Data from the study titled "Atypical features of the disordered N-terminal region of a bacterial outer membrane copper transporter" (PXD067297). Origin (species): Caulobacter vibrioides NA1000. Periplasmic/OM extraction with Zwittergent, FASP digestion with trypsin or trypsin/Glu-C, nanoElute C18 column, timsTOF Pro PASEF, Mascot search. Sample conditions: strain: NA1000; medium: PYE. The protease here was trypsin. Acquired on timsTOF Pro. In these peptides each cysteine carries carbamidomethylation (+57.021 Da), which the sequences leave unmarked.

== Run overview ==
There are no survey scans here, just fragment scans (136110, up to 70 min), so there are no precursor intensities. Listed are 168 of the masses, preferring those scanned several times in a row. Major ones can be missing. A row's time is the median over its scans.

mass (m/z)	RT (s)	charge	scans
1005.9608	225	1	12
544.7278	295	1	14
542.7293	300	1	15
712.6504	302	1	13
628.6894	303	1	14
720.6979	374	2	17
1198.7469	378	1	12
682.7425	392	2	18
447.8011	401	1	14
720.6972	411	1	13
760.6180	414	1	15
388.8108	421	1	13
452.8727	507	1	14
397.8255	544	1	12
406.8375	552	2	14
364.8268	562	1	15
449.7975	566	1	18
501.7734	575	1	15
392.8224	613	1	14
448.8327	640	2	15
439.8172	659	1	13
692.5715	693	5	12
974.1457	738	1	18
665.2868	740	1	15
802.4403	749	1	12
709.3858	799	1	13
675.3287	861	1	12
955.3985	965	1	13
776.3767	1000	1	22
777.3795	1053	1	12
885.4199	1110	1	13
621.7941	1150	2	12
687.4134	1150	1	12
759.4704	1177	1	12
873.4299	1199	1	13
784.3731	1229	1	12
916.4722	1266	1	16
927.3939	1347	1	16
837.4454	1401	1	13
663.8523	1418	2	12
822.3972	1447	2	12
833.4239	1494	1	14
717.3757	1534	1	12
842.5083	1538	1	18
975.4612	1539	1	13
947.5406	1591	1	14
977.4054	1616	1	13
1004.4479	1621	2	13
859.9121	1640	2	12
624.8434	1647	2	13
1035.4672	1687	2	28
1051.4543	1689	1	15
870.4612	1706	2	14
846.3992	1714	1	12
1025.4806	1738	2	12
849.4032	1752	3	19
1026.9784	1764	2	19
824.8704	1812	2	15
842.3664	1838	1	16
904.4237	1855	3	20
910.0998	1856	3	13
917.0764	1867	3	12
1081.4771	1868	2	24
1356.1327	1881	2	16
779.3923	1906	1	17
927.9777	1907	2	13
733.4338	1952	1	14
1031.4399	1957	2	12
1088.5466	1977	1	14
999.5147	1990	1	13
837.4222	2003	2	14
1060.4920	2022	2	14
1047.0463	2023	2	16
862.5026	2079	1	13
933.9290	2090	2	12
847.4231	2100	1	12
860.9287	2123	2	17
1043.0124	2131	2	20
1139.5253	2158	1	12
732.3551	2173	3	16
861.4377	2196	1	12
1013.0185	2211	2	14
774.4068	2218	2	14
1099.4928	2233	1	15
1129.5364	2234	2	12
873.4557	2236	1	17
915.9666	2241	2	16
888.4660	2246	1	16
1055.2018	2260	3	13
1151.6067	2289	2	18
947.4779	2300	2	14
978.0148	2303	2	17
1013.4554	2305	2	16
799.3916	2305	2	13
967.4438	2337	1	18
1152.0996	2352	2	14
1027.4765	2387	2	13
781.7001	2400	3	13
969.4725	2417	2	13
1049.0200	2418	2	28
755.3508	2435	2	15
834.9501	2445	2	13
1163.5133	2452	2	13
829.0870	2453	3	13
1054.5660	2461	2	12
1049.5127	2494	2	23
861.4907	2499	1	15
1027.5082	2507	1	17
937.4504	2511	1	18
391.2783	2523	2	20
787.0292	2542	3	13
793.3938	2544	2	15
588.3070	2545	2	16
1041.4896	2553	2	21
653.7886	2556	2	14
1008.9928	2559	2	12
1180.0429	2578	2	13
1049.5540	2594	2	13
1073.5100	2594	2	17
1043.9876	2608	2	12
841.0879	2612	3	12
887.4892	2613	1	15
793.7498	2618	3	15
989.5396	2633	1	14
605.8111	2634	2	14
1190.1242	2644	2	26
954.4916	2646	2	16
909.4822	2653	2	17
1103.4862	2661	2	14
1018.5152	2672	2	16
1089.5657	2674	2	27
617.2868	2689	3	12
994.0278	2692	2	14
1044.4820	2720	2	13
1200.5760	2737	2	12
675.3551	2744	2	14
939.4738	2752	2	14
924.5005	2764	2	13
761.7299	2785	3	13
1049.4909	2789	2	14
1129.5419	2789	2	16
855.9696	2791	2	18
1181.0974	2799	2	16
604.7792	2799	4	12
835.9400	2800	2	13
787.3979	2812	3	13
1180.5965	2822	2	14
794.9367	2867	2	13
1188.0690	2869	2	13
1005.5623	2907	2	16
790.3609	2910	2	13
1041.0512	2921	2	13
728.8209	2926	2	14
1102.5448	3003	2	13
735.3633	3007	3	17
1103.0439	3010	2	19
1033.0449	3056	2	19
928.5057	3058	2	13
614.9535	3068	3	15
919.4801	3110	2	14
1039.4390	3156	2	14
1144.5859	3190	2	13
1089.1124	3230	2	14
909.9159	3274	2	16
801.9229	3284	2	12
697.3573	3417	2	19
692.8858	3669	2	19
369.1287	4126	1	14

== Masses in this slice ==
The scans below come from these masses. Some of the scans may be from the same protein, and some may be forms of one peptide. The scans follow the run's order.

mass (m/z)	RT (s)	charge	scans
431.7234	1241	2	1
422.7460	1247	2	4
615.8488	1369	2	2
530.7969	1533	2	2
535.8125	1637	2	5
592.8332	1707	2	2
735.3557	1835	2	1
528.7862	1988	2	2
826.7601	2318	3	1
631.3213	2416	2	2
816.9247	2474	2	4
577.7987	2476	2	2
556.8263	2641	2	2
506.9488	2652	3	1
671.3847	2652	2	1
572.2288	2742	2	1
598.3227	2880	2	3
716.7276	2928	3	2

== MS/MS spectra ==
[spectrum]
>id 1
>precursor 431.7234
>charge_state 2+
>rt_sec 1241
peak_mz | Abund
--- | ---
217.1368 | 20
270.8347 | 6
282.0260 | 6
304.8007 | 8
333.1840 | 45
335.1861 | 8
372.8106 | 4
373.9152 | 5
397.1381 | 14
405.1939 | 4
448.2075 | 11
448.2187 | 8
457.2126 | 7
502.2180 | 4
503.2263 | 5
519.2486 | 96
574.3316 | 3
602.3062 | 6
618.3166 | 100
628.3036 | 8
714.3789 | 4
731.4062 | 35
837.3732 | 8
Interpretation: MLVADTGR - confident
Protein: Zinc metallohydrolase, glyoxalase II family (CCNA_00399, A0A0H3C3I8)
Peak identities: 217.1368 -> a2, 333.1840 -> y3, 448.2187 -> y4, 502.2180 -> y5-17, 519.2486 -> y5, 618.3166 -> y6, 714.3789 -> y7-17, 731.4062 -> y7

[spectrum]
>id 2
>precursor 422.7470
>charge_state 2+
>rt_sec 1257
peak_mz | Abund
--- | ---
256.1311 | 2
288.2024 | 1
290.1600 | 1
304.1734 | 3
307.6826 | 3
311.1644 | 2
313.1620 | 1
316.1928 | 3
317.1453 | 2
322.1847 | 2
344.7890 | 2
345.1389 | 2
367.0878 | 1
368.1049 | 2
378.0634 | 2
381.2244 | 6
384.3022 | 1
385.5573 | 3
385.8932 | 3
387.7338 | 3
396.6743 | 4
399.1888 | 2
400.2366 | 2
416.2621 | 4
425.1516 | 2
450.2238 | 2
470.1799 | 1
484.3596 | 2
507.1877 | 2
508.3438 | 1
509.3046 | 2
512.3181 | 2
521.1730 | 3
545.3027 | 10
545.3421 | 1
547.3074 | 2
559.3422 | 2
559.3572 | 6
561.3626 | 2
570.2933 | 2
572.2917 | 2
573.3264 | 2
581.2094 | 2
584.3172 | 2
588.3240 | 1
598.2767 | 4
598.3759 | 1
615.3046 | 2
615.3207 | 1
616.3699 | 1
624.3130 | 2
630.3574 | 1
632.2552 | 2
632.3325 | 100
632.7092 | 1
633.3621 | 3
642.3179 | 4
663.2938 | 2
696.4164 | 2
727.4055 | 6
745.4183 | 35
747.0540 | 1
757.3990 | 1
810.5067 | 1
Interpretation: VLSEQLR - confident
Protein: Aspartate-semialdehyde dehydrogenase (asd, A0A0H3CDS9)
Peak identities: 288.2024 -> y2, 345.1389 -> internal-SEQ, 416.2621 -> y3, 545.3027 -> y4, 615.3046 -> y5-17, 632.3325 -> y5, 727.4055 -> y6-18, 745.4183 -> y6

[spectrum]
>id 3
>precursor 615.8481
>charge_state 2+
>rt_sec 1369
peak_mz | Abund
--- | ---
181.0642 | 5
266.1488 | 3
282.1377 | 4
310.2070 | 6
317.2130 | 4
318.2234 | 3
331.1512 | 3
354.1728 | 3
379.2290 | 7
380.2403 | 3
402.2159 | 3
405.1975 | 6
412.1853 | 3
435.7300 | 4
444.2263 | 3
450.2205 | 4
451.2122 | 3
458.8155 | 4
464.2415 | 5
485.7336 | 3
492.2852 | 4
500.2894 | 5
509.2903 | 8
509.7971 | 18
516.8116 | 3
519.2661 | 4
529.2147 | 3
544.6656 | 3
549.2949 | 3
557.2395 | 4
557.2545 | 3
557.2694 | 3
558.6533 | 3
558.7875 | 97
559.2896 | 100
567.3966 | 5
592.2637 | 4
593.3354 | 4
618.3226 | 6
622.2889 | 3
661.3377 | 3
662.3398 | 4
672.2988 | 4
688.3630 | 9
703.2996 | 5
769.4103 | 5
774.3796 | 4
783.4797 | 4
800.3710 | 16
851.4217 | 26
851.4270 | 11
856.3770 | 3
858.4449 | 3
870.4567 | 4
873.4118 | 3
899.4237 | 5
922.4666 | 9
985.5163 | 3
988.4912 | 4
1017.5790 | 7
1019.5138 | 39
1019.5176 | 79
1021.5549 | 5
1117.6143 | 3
Interpretation: no confident match

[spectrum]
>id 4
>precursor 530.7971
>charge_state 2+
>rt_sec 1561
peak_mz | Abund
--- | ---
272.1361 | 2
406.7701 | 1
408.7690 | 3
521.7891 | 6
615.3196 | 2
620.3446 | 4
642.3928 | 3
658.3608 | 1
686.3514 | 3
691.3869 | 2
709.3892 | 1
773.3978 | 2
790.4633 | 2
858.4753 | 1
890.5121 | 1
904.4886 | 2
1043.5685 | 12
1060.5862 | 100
Interpretation: RDFPVASLR - probable
Protein: Aspartate-semialdehyde dehydrogenase (asd, A0A0H3CDS9)
Peak identities: 272.1361 -> b2, 521.7891 -> prec-18^2+, 615.3196 -> b5, 642.3928 -> y6, 686.3514 -> b6, 773.3978 -> b7, 904.4886 -> y8, 1060.5862 -> prec

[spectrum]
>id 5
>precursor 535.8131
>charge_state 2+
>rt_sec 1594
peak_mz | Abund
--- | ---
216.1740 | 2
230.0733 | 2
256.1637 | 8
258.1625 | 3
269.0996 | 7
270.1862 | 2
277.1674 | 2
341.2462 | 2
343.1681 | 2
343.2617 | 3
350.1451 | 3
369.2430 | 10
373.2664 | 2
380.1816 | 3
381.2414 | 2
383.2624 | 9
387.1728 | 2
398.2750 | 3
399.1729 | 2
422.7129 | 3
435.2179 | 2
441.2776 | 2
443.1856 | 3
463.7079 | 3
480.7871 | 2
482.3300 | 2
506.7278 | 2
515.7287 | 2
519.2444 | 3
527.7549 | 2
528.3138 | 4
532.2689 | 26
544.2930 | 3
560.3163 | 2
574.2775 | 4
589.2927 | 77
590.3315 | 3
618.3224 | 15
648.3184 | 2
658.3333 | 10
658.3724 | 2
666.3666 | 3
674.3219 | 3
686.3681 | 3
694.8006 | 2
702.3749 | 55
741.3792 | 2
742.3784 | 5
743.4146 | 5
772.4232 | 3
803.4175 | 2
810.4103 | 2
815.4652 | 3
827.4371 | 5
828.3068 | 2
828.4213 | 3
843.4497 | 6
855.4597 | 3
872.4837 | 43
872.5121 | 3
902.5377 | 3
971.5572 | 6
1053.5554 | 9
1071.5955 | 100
Interpretation: VVGLIGPSGSGK - confident
Protein: Lipoprotein-releasing system ATP-binding protein LolD 2 (lolD2, Q9A6Z7)
Peak identities: 256.1637 -> b3, 369.2430 -> b4, 383.2624 -> internal-VGLI, 435.2179 -> y5, 482.3300 -> b5, 532.2689 -> y6, 589.2927 -> y7, 702.3749 -> y8, 815.4652 -> y9, 855.4597 -> y10-17, 872.4837 -> y10, 971.5572 -> y11

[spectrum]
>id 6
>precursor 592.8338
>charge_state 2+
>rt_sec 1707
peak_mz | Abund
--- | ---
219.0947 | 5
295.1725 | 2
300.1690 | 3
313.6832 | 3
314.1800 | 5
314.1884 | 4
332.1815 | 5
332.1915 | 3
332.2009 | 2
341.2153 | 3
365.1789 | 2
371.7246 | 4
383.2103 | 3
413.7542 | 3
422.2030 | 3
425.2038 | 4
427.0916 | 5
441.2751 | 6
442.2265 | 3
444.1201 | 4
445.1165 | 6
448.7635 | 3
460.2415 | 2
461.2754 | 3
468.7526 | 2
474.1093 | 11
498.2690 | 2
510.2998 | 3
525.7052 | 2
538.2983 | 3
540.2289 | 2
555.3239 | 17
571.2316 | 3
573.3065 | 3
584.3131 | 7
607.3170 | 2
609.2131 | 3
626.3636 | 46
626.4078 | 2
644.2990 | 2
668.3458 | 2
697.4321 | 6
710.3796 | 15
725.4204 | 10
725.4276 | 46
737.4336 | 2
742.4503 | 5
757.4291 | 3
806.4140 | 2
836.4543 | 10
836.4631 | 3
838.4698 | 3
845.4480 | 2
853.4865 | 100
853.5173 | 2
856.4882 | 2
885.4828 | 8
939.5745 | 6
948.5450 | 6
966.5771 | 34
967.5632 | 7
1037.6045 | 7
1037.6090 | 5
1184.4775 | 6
Interpretation: KGAALNAVQIAE - confident
Protein: Aspartate-semialdehyde dehydrogenase (asd, A0A0H3CDS9)
Peak identities: 219.0947 -> y2, 313.6832 -> b7^2+, 332.1815 -> y3, 341.2153 -> internal-VQI, 441.2751 -> b5, 442.2265 -> y4-18, 460.2415 -> y4, 510.2998 -> b11-18^2+, 538.2983 -> b6-17, 555.3239 -> b6, 584.3131 -> prec-17^2+, 626.3636 -> b7, 697.4321 -> a8, 725.4276 -> b8, 836.4631 -> b9-17, 853.4865 -> b9, 948.5450 -> b10-18, 966.5771 -> b10, 1037.6090 -> b11

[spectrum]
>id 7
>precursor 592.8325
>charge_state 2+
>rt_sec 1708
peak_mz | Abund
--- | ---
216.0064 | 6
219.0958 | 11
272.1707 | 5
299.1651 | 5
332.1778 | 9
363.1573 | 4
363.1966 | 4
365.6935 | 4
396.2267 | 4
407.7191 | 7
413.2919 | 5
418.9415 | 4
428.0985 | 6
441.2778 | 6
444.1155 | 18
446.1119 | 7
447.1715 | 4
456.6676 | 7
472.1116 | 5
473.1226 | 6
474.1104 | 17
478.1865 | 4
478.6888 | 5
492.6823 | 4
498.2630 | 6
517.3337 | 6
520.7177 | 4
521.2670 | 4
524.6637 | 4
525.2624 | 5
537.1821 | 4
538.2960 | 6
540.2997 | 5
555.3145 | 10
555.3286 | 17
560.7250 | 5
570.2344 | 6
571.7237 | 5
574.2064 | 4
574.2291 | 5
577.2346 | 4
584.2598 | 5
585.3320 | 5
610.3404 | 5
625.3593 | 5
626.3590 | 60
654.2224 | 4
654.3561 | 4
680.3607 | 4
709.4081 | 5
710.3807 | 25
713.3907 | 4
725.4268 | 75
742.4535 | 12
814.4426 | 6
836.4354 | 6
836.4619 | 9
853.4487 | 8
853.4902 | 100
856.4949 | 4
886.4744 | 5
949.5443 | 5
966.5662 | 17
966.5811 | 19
The same precursor as scan 6 and at about the same time. Recurring here: that scan's b5, b6, b7, b8, b9, b10, y2 and y3.
Interpretation: KGAALNAVQIAE - confident
Protein: Aspartate-semialdehyde dehydrogenase (asd, A0A0H3CDS9)
Peak identities: 219.0958 -> y2, 332.1778 -> y3, 441.2778 -> b5, 538.2960 -> b6-17, 555.3286 -> b6, 626.3590 -> b7, 725.4268 -> b8, 836.4619 -> b9-17, 853.4902 -> b9, 949.5443 -> b10-17, 966.5662 -> b10

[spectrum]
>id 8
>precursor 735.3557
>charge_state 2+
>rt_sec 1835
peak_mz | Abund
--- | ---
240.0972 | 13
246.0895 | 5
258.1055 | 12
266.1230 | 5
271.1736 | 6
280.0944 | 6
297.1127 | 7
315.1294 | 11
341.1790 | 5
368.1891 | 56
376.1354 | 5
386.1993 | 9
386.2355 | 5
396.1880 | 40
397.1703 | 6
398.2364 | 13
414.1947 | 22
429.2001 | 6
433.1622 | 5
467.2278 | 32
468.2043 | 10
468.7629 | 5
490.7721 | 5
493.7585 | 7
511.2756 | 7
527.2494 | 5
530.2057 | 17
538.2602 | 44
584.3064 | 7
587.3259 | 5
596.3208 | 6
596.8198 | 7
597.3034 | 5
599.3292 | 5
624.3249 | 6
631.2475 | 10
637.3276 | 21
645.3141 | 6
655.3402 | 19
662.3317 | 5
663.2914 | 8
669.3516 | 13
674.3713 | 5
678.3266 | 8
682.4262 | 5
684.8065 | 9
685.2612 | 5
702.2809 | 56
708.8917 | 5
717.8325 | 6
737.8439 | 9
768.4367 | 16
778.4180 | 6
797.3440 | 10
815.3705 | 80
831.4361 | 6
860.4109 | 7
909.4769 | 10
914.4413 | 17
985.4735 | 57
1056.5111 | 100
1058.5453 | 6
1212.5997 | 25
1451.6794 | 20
Interpretation: EQGVAAVIATHNME - confident
Protein: Lipoprotein-releasing system ATP-binding protein LolD 2 (lolD2, Q9A6Z7)
Peak identities: 240.0972 -> b2-18, 246.0895 -> internal-NM, 258.1055 -> b2, 315.1294 -> b3, 386.1993 -> a4, 396.1880 -> b4-18, 397.1703 -> b4-17, 414.1947 -> b4, 467.2278 -> b5-18, 468.2043 -> b5-17, 530.2057 -> y4, 538.2602 -> b6-18, 631.2475 -> y5, 637.3276 -> b7-18, 655.3402 -> b7, 662.3317 -> y13-17^2+, 685.2612 -> y6-17, 702.2809 -> y6, 768.4367 -> b8, 815.3705 -> y7, 914.4413 -> y8, 985.4735 -> y9, 1056.5111 -> y10, 1212.5997 -> y12

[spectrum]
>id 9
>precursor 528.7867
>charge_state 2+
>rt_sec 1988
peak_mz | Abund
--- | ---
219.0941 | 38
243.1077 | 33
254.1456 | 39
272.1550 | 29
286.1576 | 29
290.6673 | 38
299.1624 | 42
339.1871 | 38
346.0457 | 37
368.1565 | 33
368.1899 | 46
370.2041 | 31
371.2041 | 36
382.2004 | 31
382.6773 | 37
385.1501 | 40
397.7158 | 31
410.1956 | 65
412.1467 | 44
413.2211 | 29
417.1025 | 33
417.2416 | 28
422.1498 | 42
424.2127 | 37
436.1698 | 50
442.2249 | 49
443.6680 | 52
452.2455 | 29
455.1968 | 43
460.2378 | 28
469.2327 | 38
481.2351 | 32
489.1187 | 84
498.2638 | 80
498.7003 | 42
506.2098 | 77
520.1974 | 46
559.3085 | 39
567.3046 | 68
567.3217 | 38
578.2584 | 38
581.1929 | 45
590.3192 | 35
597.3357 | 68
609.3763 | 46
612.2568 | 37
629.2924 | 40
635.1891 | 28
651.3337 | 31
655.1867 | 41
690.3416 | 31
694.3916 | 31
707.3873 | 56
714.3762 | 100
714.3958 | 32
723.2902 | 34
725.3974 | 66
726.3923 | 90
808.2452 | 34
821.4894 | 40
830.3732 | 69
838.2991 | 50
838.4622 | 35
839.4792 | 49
Compared with scan 7, this peptide measures about 128.09 Da lighter. Shared peaks include that scan's y2. Moved by the same mass: scan 7's b7 to 498.2638 (b6 here), b8 to 597.3357 (b7 here), b9 to 725.3974 (b8 here), b10 to 838.4622 (b9 here).
Interpretation: GAALNAVQIAE - possible
Protein: Aspartate-semialdehyde dehydrogenase (asd, A0A0H3CDS9), if the peptide is right
Peak identities: 219.0941 -> y2, 370.2041 -> internal-AALN, 410.1956 -> b5-17, 442.2249 -> y4-18, 460.2378 -> y4, 481.2351 -> b6-17, 498.2638 -> b6, 559.3085 -> y5, 597.3357 -> b7, 707.3873 -> b8-18, 725.3974 -> b8, 726.3923 -> y7-18, 838.4622 -> b9

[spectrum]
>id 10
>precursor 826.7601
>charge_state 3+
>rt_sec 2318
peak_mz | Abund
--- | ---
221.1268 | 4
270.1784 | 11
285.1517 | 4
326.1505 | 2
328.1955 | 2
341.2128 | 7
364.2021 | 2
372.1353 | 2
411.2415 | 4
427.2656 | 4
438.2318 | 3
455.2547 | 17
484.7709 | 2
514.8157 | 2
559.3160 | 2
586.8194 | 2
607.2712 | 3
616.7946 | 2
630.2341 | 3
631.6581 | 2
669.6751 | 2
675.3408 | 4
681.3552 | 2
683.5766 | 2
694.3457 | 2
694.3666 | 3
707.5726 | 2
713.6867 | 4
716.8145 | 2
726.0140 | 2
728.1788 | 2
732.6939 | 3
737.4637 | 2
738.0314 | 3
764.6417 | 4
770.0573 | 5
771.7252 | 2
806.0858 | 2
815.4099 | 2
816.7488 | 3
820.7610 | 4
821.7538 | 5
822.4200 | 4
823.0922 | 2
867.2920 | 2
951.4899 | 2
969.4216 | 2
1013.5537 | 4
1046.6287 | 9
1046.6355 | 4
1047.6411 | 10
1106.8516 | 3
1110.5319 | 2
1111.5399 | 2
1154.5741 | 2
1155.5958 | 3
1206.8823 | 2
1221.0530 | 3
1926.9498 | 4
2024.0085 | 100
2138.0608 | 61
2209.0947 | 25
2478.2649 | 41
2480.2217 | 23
Interpretation: GIVANPNCTTMAAMPVLKPLHDK - probable
Protein: Aspartate-semialdehyde dehydrogenase (asd, A0A0H3CDS9)
Peak identities: 270.1784 -> b3, 285.1517 -> internal-VAN, 341.2128 -> b4, 427.2656 -> a5, 438.2318 -> b5-17, 455.2547 -> b5, 514.8157 -> y9-18^2+, 770.0573 -> y21^3+, 820.7610 -> prec-18^3+, 1046.6355 -> y9, 1154.5741 -> y21^2+, 1926.9498 -> y17, 2024.0085 -> y18, 2138.0608 -> y19, 2209.0947 -> y20, 2478.2649 -> prec

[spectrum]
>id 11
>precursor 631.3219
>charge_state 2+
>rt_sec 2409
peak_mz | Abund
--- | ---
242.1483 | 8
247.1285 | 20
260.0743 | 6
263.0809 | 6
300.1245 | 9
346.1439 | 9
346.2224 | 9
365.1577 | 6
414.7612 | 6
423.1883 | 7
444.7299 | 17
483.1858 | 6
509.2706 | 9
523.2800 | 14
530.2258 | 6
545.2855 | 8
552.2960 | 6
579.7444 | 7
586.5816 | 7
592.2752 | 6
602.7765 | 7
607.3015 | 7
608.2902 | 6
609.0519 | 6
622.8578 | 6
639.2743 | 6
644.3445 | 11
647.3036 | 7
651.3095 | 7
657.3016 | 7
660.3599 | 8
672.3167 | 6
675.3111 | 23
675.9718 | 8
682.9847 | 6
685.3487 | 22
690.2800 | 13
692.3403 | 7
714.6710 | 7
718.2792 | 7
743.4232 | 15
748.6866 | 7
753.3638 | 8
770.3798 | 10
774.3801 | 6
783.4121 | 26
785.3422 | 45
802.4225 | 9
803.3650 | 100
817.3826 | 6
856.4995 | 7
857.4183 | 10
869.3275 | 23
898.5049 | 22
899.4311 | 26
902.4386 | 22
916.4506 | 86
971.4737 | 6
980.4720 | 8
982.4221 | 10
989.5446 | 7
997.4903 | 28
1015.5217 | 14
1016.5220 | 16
Interpretation: IDFNGQQIVVE - likely
Protein: Aspartate-semialdehyde dehydrogenase (asd, A0A0H3CDS9), if the peptide is right
Peak identities: 242.1483 -> internal-QI, 247.1285 -> y2, 530.2258 -> b5-17, 657.3016 -> b6-18, 675.3111 -> b6, 803.3650 -> b7, 899.4311 -> b8-17, 916.4506 -> b8, 1015.5217 -> b9, 1016.5220 -> b9 isotope

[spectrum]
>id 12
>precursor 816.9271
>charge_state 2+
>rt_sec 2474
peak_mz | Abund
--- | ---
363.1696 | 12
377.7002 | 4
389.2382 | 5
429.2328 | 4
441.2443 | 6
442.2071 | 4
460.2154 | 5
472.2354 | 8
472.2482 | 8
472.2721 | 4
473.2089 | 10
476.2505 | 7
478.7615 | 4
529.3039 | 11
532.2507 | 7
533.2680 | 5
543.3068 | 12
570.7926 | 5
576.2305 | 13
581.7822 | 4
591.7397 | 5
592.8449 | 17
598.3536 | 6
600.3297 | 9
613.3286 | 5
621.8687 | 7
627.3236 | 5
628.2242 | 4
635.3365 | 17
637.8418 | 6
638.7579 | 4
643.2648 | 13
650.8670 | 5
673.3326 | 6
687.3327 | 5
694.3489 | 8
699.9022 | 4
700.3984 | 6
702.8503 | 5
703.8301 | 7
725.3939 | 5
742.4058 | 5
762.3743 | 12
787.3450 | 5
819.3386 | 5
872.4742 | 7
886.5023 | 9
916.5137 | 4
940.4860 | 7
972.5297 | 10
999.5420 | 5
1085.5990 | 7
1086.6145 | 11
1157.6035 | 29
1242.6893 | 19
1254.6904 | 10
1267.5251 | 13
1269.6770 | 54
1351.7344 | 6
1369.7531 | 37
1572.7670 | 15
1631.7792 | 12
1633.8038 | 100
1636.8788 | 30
Interpretation: ANPPHVGVVGATGLVGGM - probable
Protein: Aspartate-semialdehyde dehydrogenase (asd, A0A0H3CDS9)
Peak identities: 363.1696 -> y4, 476.2505 -> y5, 533.2680 -> y6, 570.7926 -> b13-17^2+, 627.3236 -> b14-17^2+, 673.3326 -> b7, 742.4058 -> b17^2+, 762.3743 -> y9, 999.5420 -> b11, 1157.6035 -> b13, 1351.7344 -> b15-18, 1369.7531 -> b15

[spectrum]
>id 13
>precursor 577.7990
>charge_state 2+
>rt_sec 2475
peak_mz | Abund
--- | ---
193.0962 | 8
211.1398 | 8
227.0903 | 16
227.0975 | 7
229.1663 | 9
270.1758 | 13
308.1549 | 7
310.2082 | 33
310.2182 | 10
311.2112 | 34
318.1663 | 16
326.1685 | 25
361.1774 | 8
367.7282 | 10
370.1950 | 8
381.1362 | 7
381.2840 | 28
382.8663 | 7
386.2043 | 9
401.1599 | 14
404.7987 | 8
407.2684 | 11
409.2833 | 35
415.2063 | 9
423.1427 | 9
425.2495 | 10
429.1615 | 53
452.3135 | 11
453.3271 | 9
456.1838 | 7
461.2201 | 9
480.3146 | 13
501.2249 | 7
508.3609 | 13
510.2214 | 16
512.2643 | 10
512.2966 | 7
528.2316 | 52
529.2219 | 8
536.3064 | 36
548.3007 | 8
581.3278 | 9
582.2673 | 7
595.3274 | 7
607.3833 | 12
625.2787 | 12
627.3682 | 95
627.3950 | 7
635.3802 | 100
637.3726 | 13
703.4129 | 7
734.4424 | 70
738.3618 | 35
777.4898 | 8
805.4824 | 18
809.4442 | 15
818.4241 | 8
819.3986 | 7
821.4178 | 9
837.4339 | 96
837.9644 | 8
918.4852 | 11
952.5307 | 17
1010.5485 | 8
Interpretation: SDPEVPLVVAE - confident
Protein: Aspartate-semialdehyde dehydrogenase (asd, A0A0H3CDS9)
Peak identities: 318.1663 -> y3, 326.1685 -> internal-PEV, 429.1615 -> b4, 480.3146 -> internal-PLVVA, 510.2214 -> b5-18, 528.2316 -> b5, 536.3064 -> internal-PEVPL, 625.2787 -> b6, 627.3682 -> y6, 738.3618 -> b7, 837.4339 -> b8, 918.4852 -> b9-18, 952.5307 -> y9

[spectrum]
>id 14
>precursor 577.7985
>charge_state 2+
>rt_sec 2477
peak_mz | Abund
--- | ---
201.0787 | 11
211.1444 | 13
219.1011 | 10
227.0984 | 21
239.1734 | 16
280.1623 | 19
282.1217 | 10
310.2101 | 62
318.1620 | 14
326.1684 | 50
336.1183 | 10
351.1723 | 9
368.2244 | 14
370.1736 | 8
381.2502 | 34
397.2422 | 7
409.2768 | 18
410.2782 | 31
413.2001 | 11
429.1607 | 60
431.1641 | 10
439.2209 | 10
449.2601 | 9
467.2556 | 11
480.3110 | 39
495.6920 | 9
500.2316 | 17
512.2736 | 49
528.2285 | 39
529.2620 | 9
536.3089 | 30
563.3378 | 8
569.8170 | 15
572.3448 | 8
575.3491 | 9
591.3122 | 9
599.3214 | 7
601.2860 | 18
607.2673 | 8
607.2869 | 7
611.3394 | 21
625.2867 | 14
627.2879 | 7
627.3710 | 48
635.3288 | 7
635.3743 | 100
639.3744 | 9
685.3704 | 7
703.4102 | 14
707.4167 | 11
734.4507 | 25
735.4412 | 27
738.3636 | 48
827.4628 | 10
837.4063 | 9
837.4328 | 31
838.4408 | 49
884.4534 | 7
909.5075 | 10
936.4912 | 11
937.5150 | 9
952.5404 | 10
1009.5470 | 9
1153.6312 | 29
Same precursor as scan 13 and at about the same time. Recurring here: that scan's b4, b5, b6, b7, b8, y3, y6 and y9.
Interpretation: SDPEVPLVVAE - confident
Protein: Aspartate-semialdehyde dehydrogenase (asd, A0A0H3CDS9)
Peak identities: 219.1011 -> y2, 310.2101 -> internal-VPL, 318.1620 -> y3, 326.1684 -> internal-PEV, 409.2768 -> internal-VPLV, 429.1607 -> b4, 500.2316 -> a5, 528.2285 -> b5, 536.3089 -> internal-PEVPL, 607.2673 -> b6-18, 625.2867 -> b6, 627.3710 -> y6, 635.3743 -> internal-PEVPLV, 738.3636 -> b7, 837.4328 -> b8, 936.4912 -> b9, 952.5404 -> y9

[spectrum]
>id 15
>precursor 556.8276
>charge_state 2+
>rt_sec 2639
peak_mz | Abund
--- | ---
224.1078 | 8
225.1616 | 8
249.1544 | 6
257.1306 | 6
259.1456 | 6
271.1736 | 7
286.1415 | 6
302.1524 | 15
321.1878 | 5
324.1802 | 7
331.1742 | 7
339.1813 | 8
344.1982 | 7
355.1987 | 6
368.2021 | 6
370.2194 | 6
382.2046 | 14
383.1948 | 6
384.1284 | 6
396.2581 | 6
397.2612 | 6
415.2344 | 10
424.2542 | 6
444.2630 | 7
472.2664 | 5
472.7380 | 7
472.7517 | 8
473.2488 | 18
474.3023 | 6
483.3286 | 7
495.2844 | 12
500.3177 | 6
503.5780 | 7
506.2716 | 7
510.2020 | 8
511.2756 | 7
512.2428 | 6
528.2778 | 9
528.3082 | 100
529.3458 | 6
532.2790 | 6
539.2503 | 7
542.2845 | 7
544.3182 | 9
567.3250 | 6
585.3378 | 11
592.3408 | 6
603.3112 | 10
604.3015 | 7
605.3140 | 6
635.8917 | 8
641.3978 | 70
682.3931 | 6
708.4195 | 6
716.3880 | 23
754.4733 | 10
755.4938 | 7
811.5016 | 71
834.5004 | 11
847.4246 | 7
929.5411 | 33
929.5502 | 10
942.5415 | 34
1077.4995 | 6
Interpretation: GIMGLLPGVQK - confident
Protein: Signal recognition particle protein (srp, A0A0H3CCF4)
Peak identities: 302.1524 -> b3, 382.2046 -> internal-PGVQ, 415.2344 -> internal-IMGL, 528.3082 -> y5, 567.3250 -> b6-18, 585.3378 -> b6, 641.3978 -> y6, 682.3931 -> b7, 754.4733 -> y7, 811.5016 -> y8, 942.5415 -> y9

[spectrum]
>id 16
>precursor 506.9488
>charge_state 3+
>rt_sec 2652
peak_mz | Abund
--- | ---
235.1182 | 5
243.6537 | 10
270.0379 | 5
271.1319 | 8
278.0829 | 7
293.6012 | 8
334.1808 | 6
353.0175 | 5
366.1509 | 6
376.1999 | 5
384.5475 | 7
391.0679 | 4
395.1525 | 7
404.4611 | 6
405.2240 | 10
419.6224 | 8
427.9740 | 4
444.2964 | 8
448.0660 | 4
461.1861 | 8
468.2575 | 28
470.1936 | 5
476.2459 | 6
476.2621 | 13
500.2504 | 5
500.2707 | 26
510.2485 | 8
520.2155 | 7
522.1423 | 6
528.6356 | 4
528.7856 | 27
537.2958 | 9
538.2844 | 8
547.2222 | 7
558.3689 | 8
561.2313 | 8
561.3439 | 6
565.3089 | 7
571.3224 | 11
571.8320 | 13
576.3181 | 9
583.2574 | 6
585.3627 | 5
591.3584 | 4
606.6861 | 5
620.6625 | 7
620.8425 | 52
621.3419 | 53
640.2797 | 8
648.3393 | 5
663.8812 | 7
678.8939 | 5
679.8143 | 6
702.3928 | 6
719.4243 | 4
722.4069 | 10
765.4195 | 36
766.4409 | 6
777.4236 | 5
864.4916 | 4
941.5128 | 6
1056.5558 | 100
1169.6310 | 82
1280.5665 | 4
Interpretation: VRPDPTVPHGLALF - confident
Protein: Aspartate-semialdehyde dehydrogenase (asd, A0A0H3CDS9)
Peak identities: 235.1182 -> internal-PH, 405.2240 -> internal-PHGL, 468.2575 -> b4, 476.2621 -> internal-PHGLA, 500.2707 -> b9^2+, 528.7856 -> b10^2+, 565.3089 -> b5, 576.3181 -> b11-18^2+, 620.8425 -> b12^2+, 621.3419 -> b12^2+ isotope, 648.3393 -> b6-18, 765.4195 -> b7, 1056.5558 -> b10, 1169.6310 -> b11

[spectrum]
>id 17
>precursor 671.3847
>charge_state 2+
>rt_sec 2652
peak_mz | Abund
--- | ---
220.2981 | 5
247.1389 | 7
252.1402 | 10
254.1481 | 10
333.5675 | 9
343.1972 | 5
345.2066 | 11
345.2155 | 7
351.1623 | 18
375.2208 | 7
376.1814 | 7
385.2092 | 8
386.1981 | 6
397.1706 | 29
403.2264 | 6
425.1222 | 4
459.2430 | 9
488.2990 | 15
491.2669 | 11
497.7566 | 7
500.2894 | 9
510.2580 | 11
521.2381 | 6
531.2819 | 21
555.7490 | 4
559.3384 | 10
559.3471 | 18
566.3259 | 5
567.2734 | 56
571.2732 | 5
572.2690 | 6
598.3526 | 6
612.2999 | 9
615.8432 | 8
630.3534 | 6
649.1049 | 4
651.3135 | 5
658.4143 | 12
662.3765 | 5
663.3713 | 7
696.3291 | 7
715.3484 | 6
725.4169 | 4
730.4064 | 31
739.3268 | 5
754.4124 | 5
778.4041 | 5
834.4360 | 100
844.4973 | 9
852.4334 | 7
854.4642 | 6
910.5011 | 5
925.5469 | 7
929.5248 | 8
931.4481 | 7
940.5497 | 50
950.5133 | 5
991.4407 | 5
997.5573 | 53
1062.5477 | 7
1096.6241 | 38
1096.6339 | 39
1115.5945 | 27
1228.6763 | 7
Interpretation: ILGQ(deam)GDVVALVEK - confident
Protein: Signal recognition particle protein (srp, A0A0H3CCF4)
Peak identities: 375.2208 -> y3, 488.2990 -> y4, 559.3471 -> y5, 567.2734 -> b6-18, 658.4143 -> y6, 662.3765 -> prec-18^2+, 854.4642 -> b9, 929.5248 -> y9, 950.5133 -> b10-17, 1115.5945 -> y11, 1228.6763 -> y12

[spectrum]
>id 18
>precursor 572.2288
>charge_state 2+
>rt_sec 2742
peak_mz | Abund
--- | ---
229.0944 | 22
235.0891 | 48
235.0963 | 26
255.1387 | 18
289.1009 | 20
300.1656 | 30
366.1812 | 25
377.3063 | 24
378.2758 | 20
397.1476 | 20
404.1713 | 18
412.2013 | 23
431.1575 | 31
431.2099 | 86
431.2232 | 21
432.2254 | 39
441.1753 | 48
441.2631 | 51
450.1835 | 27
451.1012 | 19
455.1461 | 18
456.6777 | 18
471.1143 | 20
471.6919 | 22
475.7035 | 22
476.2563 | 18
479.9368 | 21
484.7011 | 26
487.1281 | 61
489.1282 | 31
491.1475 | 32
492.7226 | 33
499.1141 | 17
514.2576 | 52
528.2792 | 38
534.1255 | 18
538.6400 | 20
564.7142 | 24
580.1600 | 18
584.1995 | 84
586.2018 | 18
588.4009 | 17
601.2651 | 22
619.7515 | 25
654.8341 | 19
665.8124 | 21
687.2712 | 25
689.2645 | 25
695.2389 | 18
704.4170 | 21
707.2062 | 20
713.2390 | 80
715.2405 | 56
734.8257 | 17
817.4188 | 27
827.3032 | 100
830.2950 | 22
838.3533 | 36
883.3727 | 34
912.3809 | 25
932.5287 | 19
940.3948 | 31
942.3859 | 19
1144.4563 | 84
Interpretation: TTLDESMMSE - possible
Protein: Signal recognition particle protein (srp, A0A0H3CCF4), if the peptide is right
Peak identities: 235.0891 -> y2, 431.2099 -> b4, 584.1995 -> y5, 695.2389 -> y6-18, 713.2390 -> y6

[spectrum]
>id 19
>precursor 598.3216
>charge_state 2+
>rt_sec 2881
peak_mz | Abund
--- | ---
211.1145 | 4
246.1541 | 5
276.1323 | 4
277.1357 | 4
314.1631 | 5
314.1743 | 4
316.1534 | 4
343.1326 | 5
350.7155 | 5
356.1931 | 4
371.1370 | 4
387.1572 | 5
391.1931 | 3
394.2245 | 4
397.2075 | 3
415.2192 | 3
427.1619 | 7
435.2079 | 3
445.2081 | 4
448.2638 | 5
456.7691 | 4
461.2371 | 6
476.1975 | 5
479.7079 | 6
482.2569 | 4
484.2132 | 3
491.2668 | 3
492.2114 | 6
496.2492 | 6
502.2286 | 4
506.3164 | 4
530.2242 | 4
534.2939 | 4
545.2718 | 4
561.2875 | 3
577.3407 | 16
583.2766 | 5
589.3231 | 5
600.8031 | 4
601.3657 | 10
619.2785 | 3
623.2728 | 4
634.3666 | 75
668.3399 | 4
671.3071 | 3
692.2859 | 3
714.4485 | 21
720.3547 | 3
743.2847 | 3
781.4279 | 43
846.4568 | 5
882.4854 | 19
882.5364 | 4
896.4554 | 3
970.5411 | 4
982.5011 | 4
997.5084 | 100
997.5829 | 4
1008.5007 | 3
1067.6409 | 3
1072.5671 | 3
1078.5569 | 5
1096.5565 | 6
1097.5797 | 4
Interpretation: VVDTFGALFAR - confident
Protein: Zinc metallohydrolase, glyoxalase II family (CCNA_00399, A0A0H3C3I8)
Peak identities: 246.1541 -> y2, 276.1323 -> internal-FGA, 314.1743 -> b3, 397.2075 -> b4-18, 415.2192 -> b4, 506.3164 -> y4, 577.3407 -> y5, 589.3231 -> prec-18^2+, 634.3666 -> y6, 781.4279 -> y7, 882.4854 -> y8, 997.5084 -> y9, 1078.5569 -> y10-18

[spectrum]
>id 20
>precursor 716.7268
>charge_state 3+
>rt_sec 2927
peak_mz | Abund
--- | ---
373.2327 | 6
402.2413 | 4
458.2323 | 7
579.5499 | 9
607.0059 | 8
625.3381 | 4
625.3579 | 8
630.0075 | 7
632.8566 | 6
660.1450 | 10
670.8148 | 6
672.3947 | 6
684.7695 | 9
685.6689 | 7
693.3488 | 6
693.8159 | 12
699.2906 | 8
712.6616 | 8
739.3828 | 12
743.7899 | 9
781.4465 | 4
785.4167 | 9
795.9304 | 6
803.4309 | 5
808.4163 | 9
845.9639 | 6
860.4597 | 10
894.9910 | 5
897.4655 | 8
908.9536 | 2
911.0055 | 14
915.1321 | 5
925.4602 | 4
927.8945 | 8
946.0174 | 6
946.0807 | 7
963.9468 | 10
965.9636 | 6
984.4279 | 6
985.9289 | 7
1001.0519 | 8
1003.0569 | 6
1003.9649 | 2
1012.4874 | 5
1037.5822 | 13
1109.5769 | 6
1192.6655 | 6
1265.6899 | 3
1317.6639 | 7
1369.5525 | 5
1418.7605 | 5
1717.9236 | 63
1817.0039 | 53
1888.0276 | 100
Interpretation: unidentified

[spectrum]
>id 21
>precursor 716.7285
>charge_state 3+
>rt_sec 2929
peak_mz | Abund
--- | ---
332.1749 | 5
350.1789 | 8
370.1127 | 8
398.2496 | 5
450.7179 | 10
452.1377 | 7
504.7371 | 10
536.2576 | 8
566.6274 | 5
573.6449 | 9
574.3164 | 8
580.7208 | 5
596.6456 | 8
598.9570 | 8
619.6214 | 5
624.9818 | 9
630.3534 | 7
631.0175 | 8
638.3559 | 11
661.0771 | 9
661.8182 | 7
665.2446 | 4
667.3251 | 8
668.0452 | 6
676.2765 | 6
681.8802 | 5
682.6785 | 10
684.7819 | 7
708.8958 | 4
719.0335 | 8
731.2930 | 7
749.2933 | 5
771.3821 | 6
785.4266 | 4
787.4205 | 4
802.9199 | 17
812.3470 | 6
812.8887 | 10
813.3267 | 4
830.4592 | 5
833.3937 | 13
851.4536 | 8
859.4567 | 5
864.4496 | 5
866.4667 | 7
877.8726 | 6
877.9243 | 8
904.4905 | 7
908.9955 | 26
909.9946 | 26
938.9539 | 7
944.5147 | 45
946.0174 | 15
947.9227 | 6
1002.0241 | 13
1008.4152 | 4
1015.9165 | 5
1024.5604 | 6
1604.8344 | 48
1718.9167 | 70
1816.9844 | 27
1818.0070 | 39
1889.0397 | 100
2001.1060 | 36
Interpretation: SSLLHSAGLLERPDAGLVALE - likely
Protein: Lipoprotein-releasing system ATP-binding protein LolD 2 (lolD2, Q9A6Z7), if the peptide is right
Peak identities: 787.4205 -> y8, 802.9199 -> b16^2+, 859.4567 -> b17^2+, 866.4667 -> b9, 908.9955 -> b18^2+, 944.5147 -> b19^2+, 1604.8344 -> b16, 1816.9844 -> b18, 2001.1060 -> b20

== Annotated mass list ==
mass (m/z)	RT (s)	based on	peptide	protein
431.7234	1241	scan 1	MLVADTGR	Zinc metallohydrolase, glyoxalase II family (A0A0H3C3I8)
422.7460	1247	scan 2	VLSEQLR	asd
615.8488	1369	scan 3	unassigned	-
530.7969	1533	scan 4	RDFPVASLR	asd
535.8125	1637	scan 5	VVGLIGPSGSGK	lolD2
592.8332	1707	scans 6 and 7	KGAALNAVQIAE	asd
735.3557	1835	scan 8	EQGVAAVIATHNME	lolD2
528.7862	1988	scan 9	GAALNAVQIAE (uncertain)	asd, if the peptide is right
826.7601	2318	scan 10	GIVANPNCTTMAAMPVLKPLHDK	asd
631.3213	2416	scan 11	IDFNGQQIVVE (uncertain)	asd, if the peptide is right
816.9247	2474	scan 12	ANPPHVGVVGATGLVGGM	asd
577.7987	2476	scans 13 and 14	SDPEVPLVVAE	asd
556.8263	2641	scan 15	GIMGLLPGVQK	srp
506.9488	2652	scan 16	VRPDPTVPHGLALF	asd
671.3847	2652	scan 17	ILGQ(deam)GDVVALVEK	srp
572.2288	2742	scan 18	TTLDESMMSE (only a guess)	srp, if the peptide is right
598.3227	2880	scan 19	VVDTFGALFAR	Zinc metallohydrolase, glyoxalase II family (A0A0H3C3I8)
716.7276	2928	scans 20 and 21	SSLLHSAGLLERPDAGLVALE (uncertain)	lolD2, if the peptide is right

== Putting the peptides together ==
- Scans 1 and 19: 2 peptides of Zinc metallohydrolase, glyoxalase II family (CCNA_00399, A0A0H3C3I8). These scans cover residues 137-144 and 309-319 of its 365 residues.
- Scans 2, 4, 6, 7, 10, 12, 13, 14 and 16: 7 peptides of Aspartate-semialdehyde dehydrogenase (asd, A0A0H3CDS9). These scans cover residues 8-25, 33-41, 108-118, 130-152, 176-182, 311-324 and 332-343 of its 348 residues. Scans 9 and 11 may belong here too.
- Scans 5 and 8: 2 peptides of Lipoprotein-releasing system ATP-binding protein LolD 2 (lolD2, Q9A6Z7). These scans cover residues 37-48 and 194-207 of its 228 residues. Scan 21 may belong here too.
- Scans 15 and 17: 2 peptides of Signal recognition particle protein (srp, A0A0H3CCF4). These scans cover residues 295-307 and 349-359 of its 508 residues. Scan 18 may belong here too.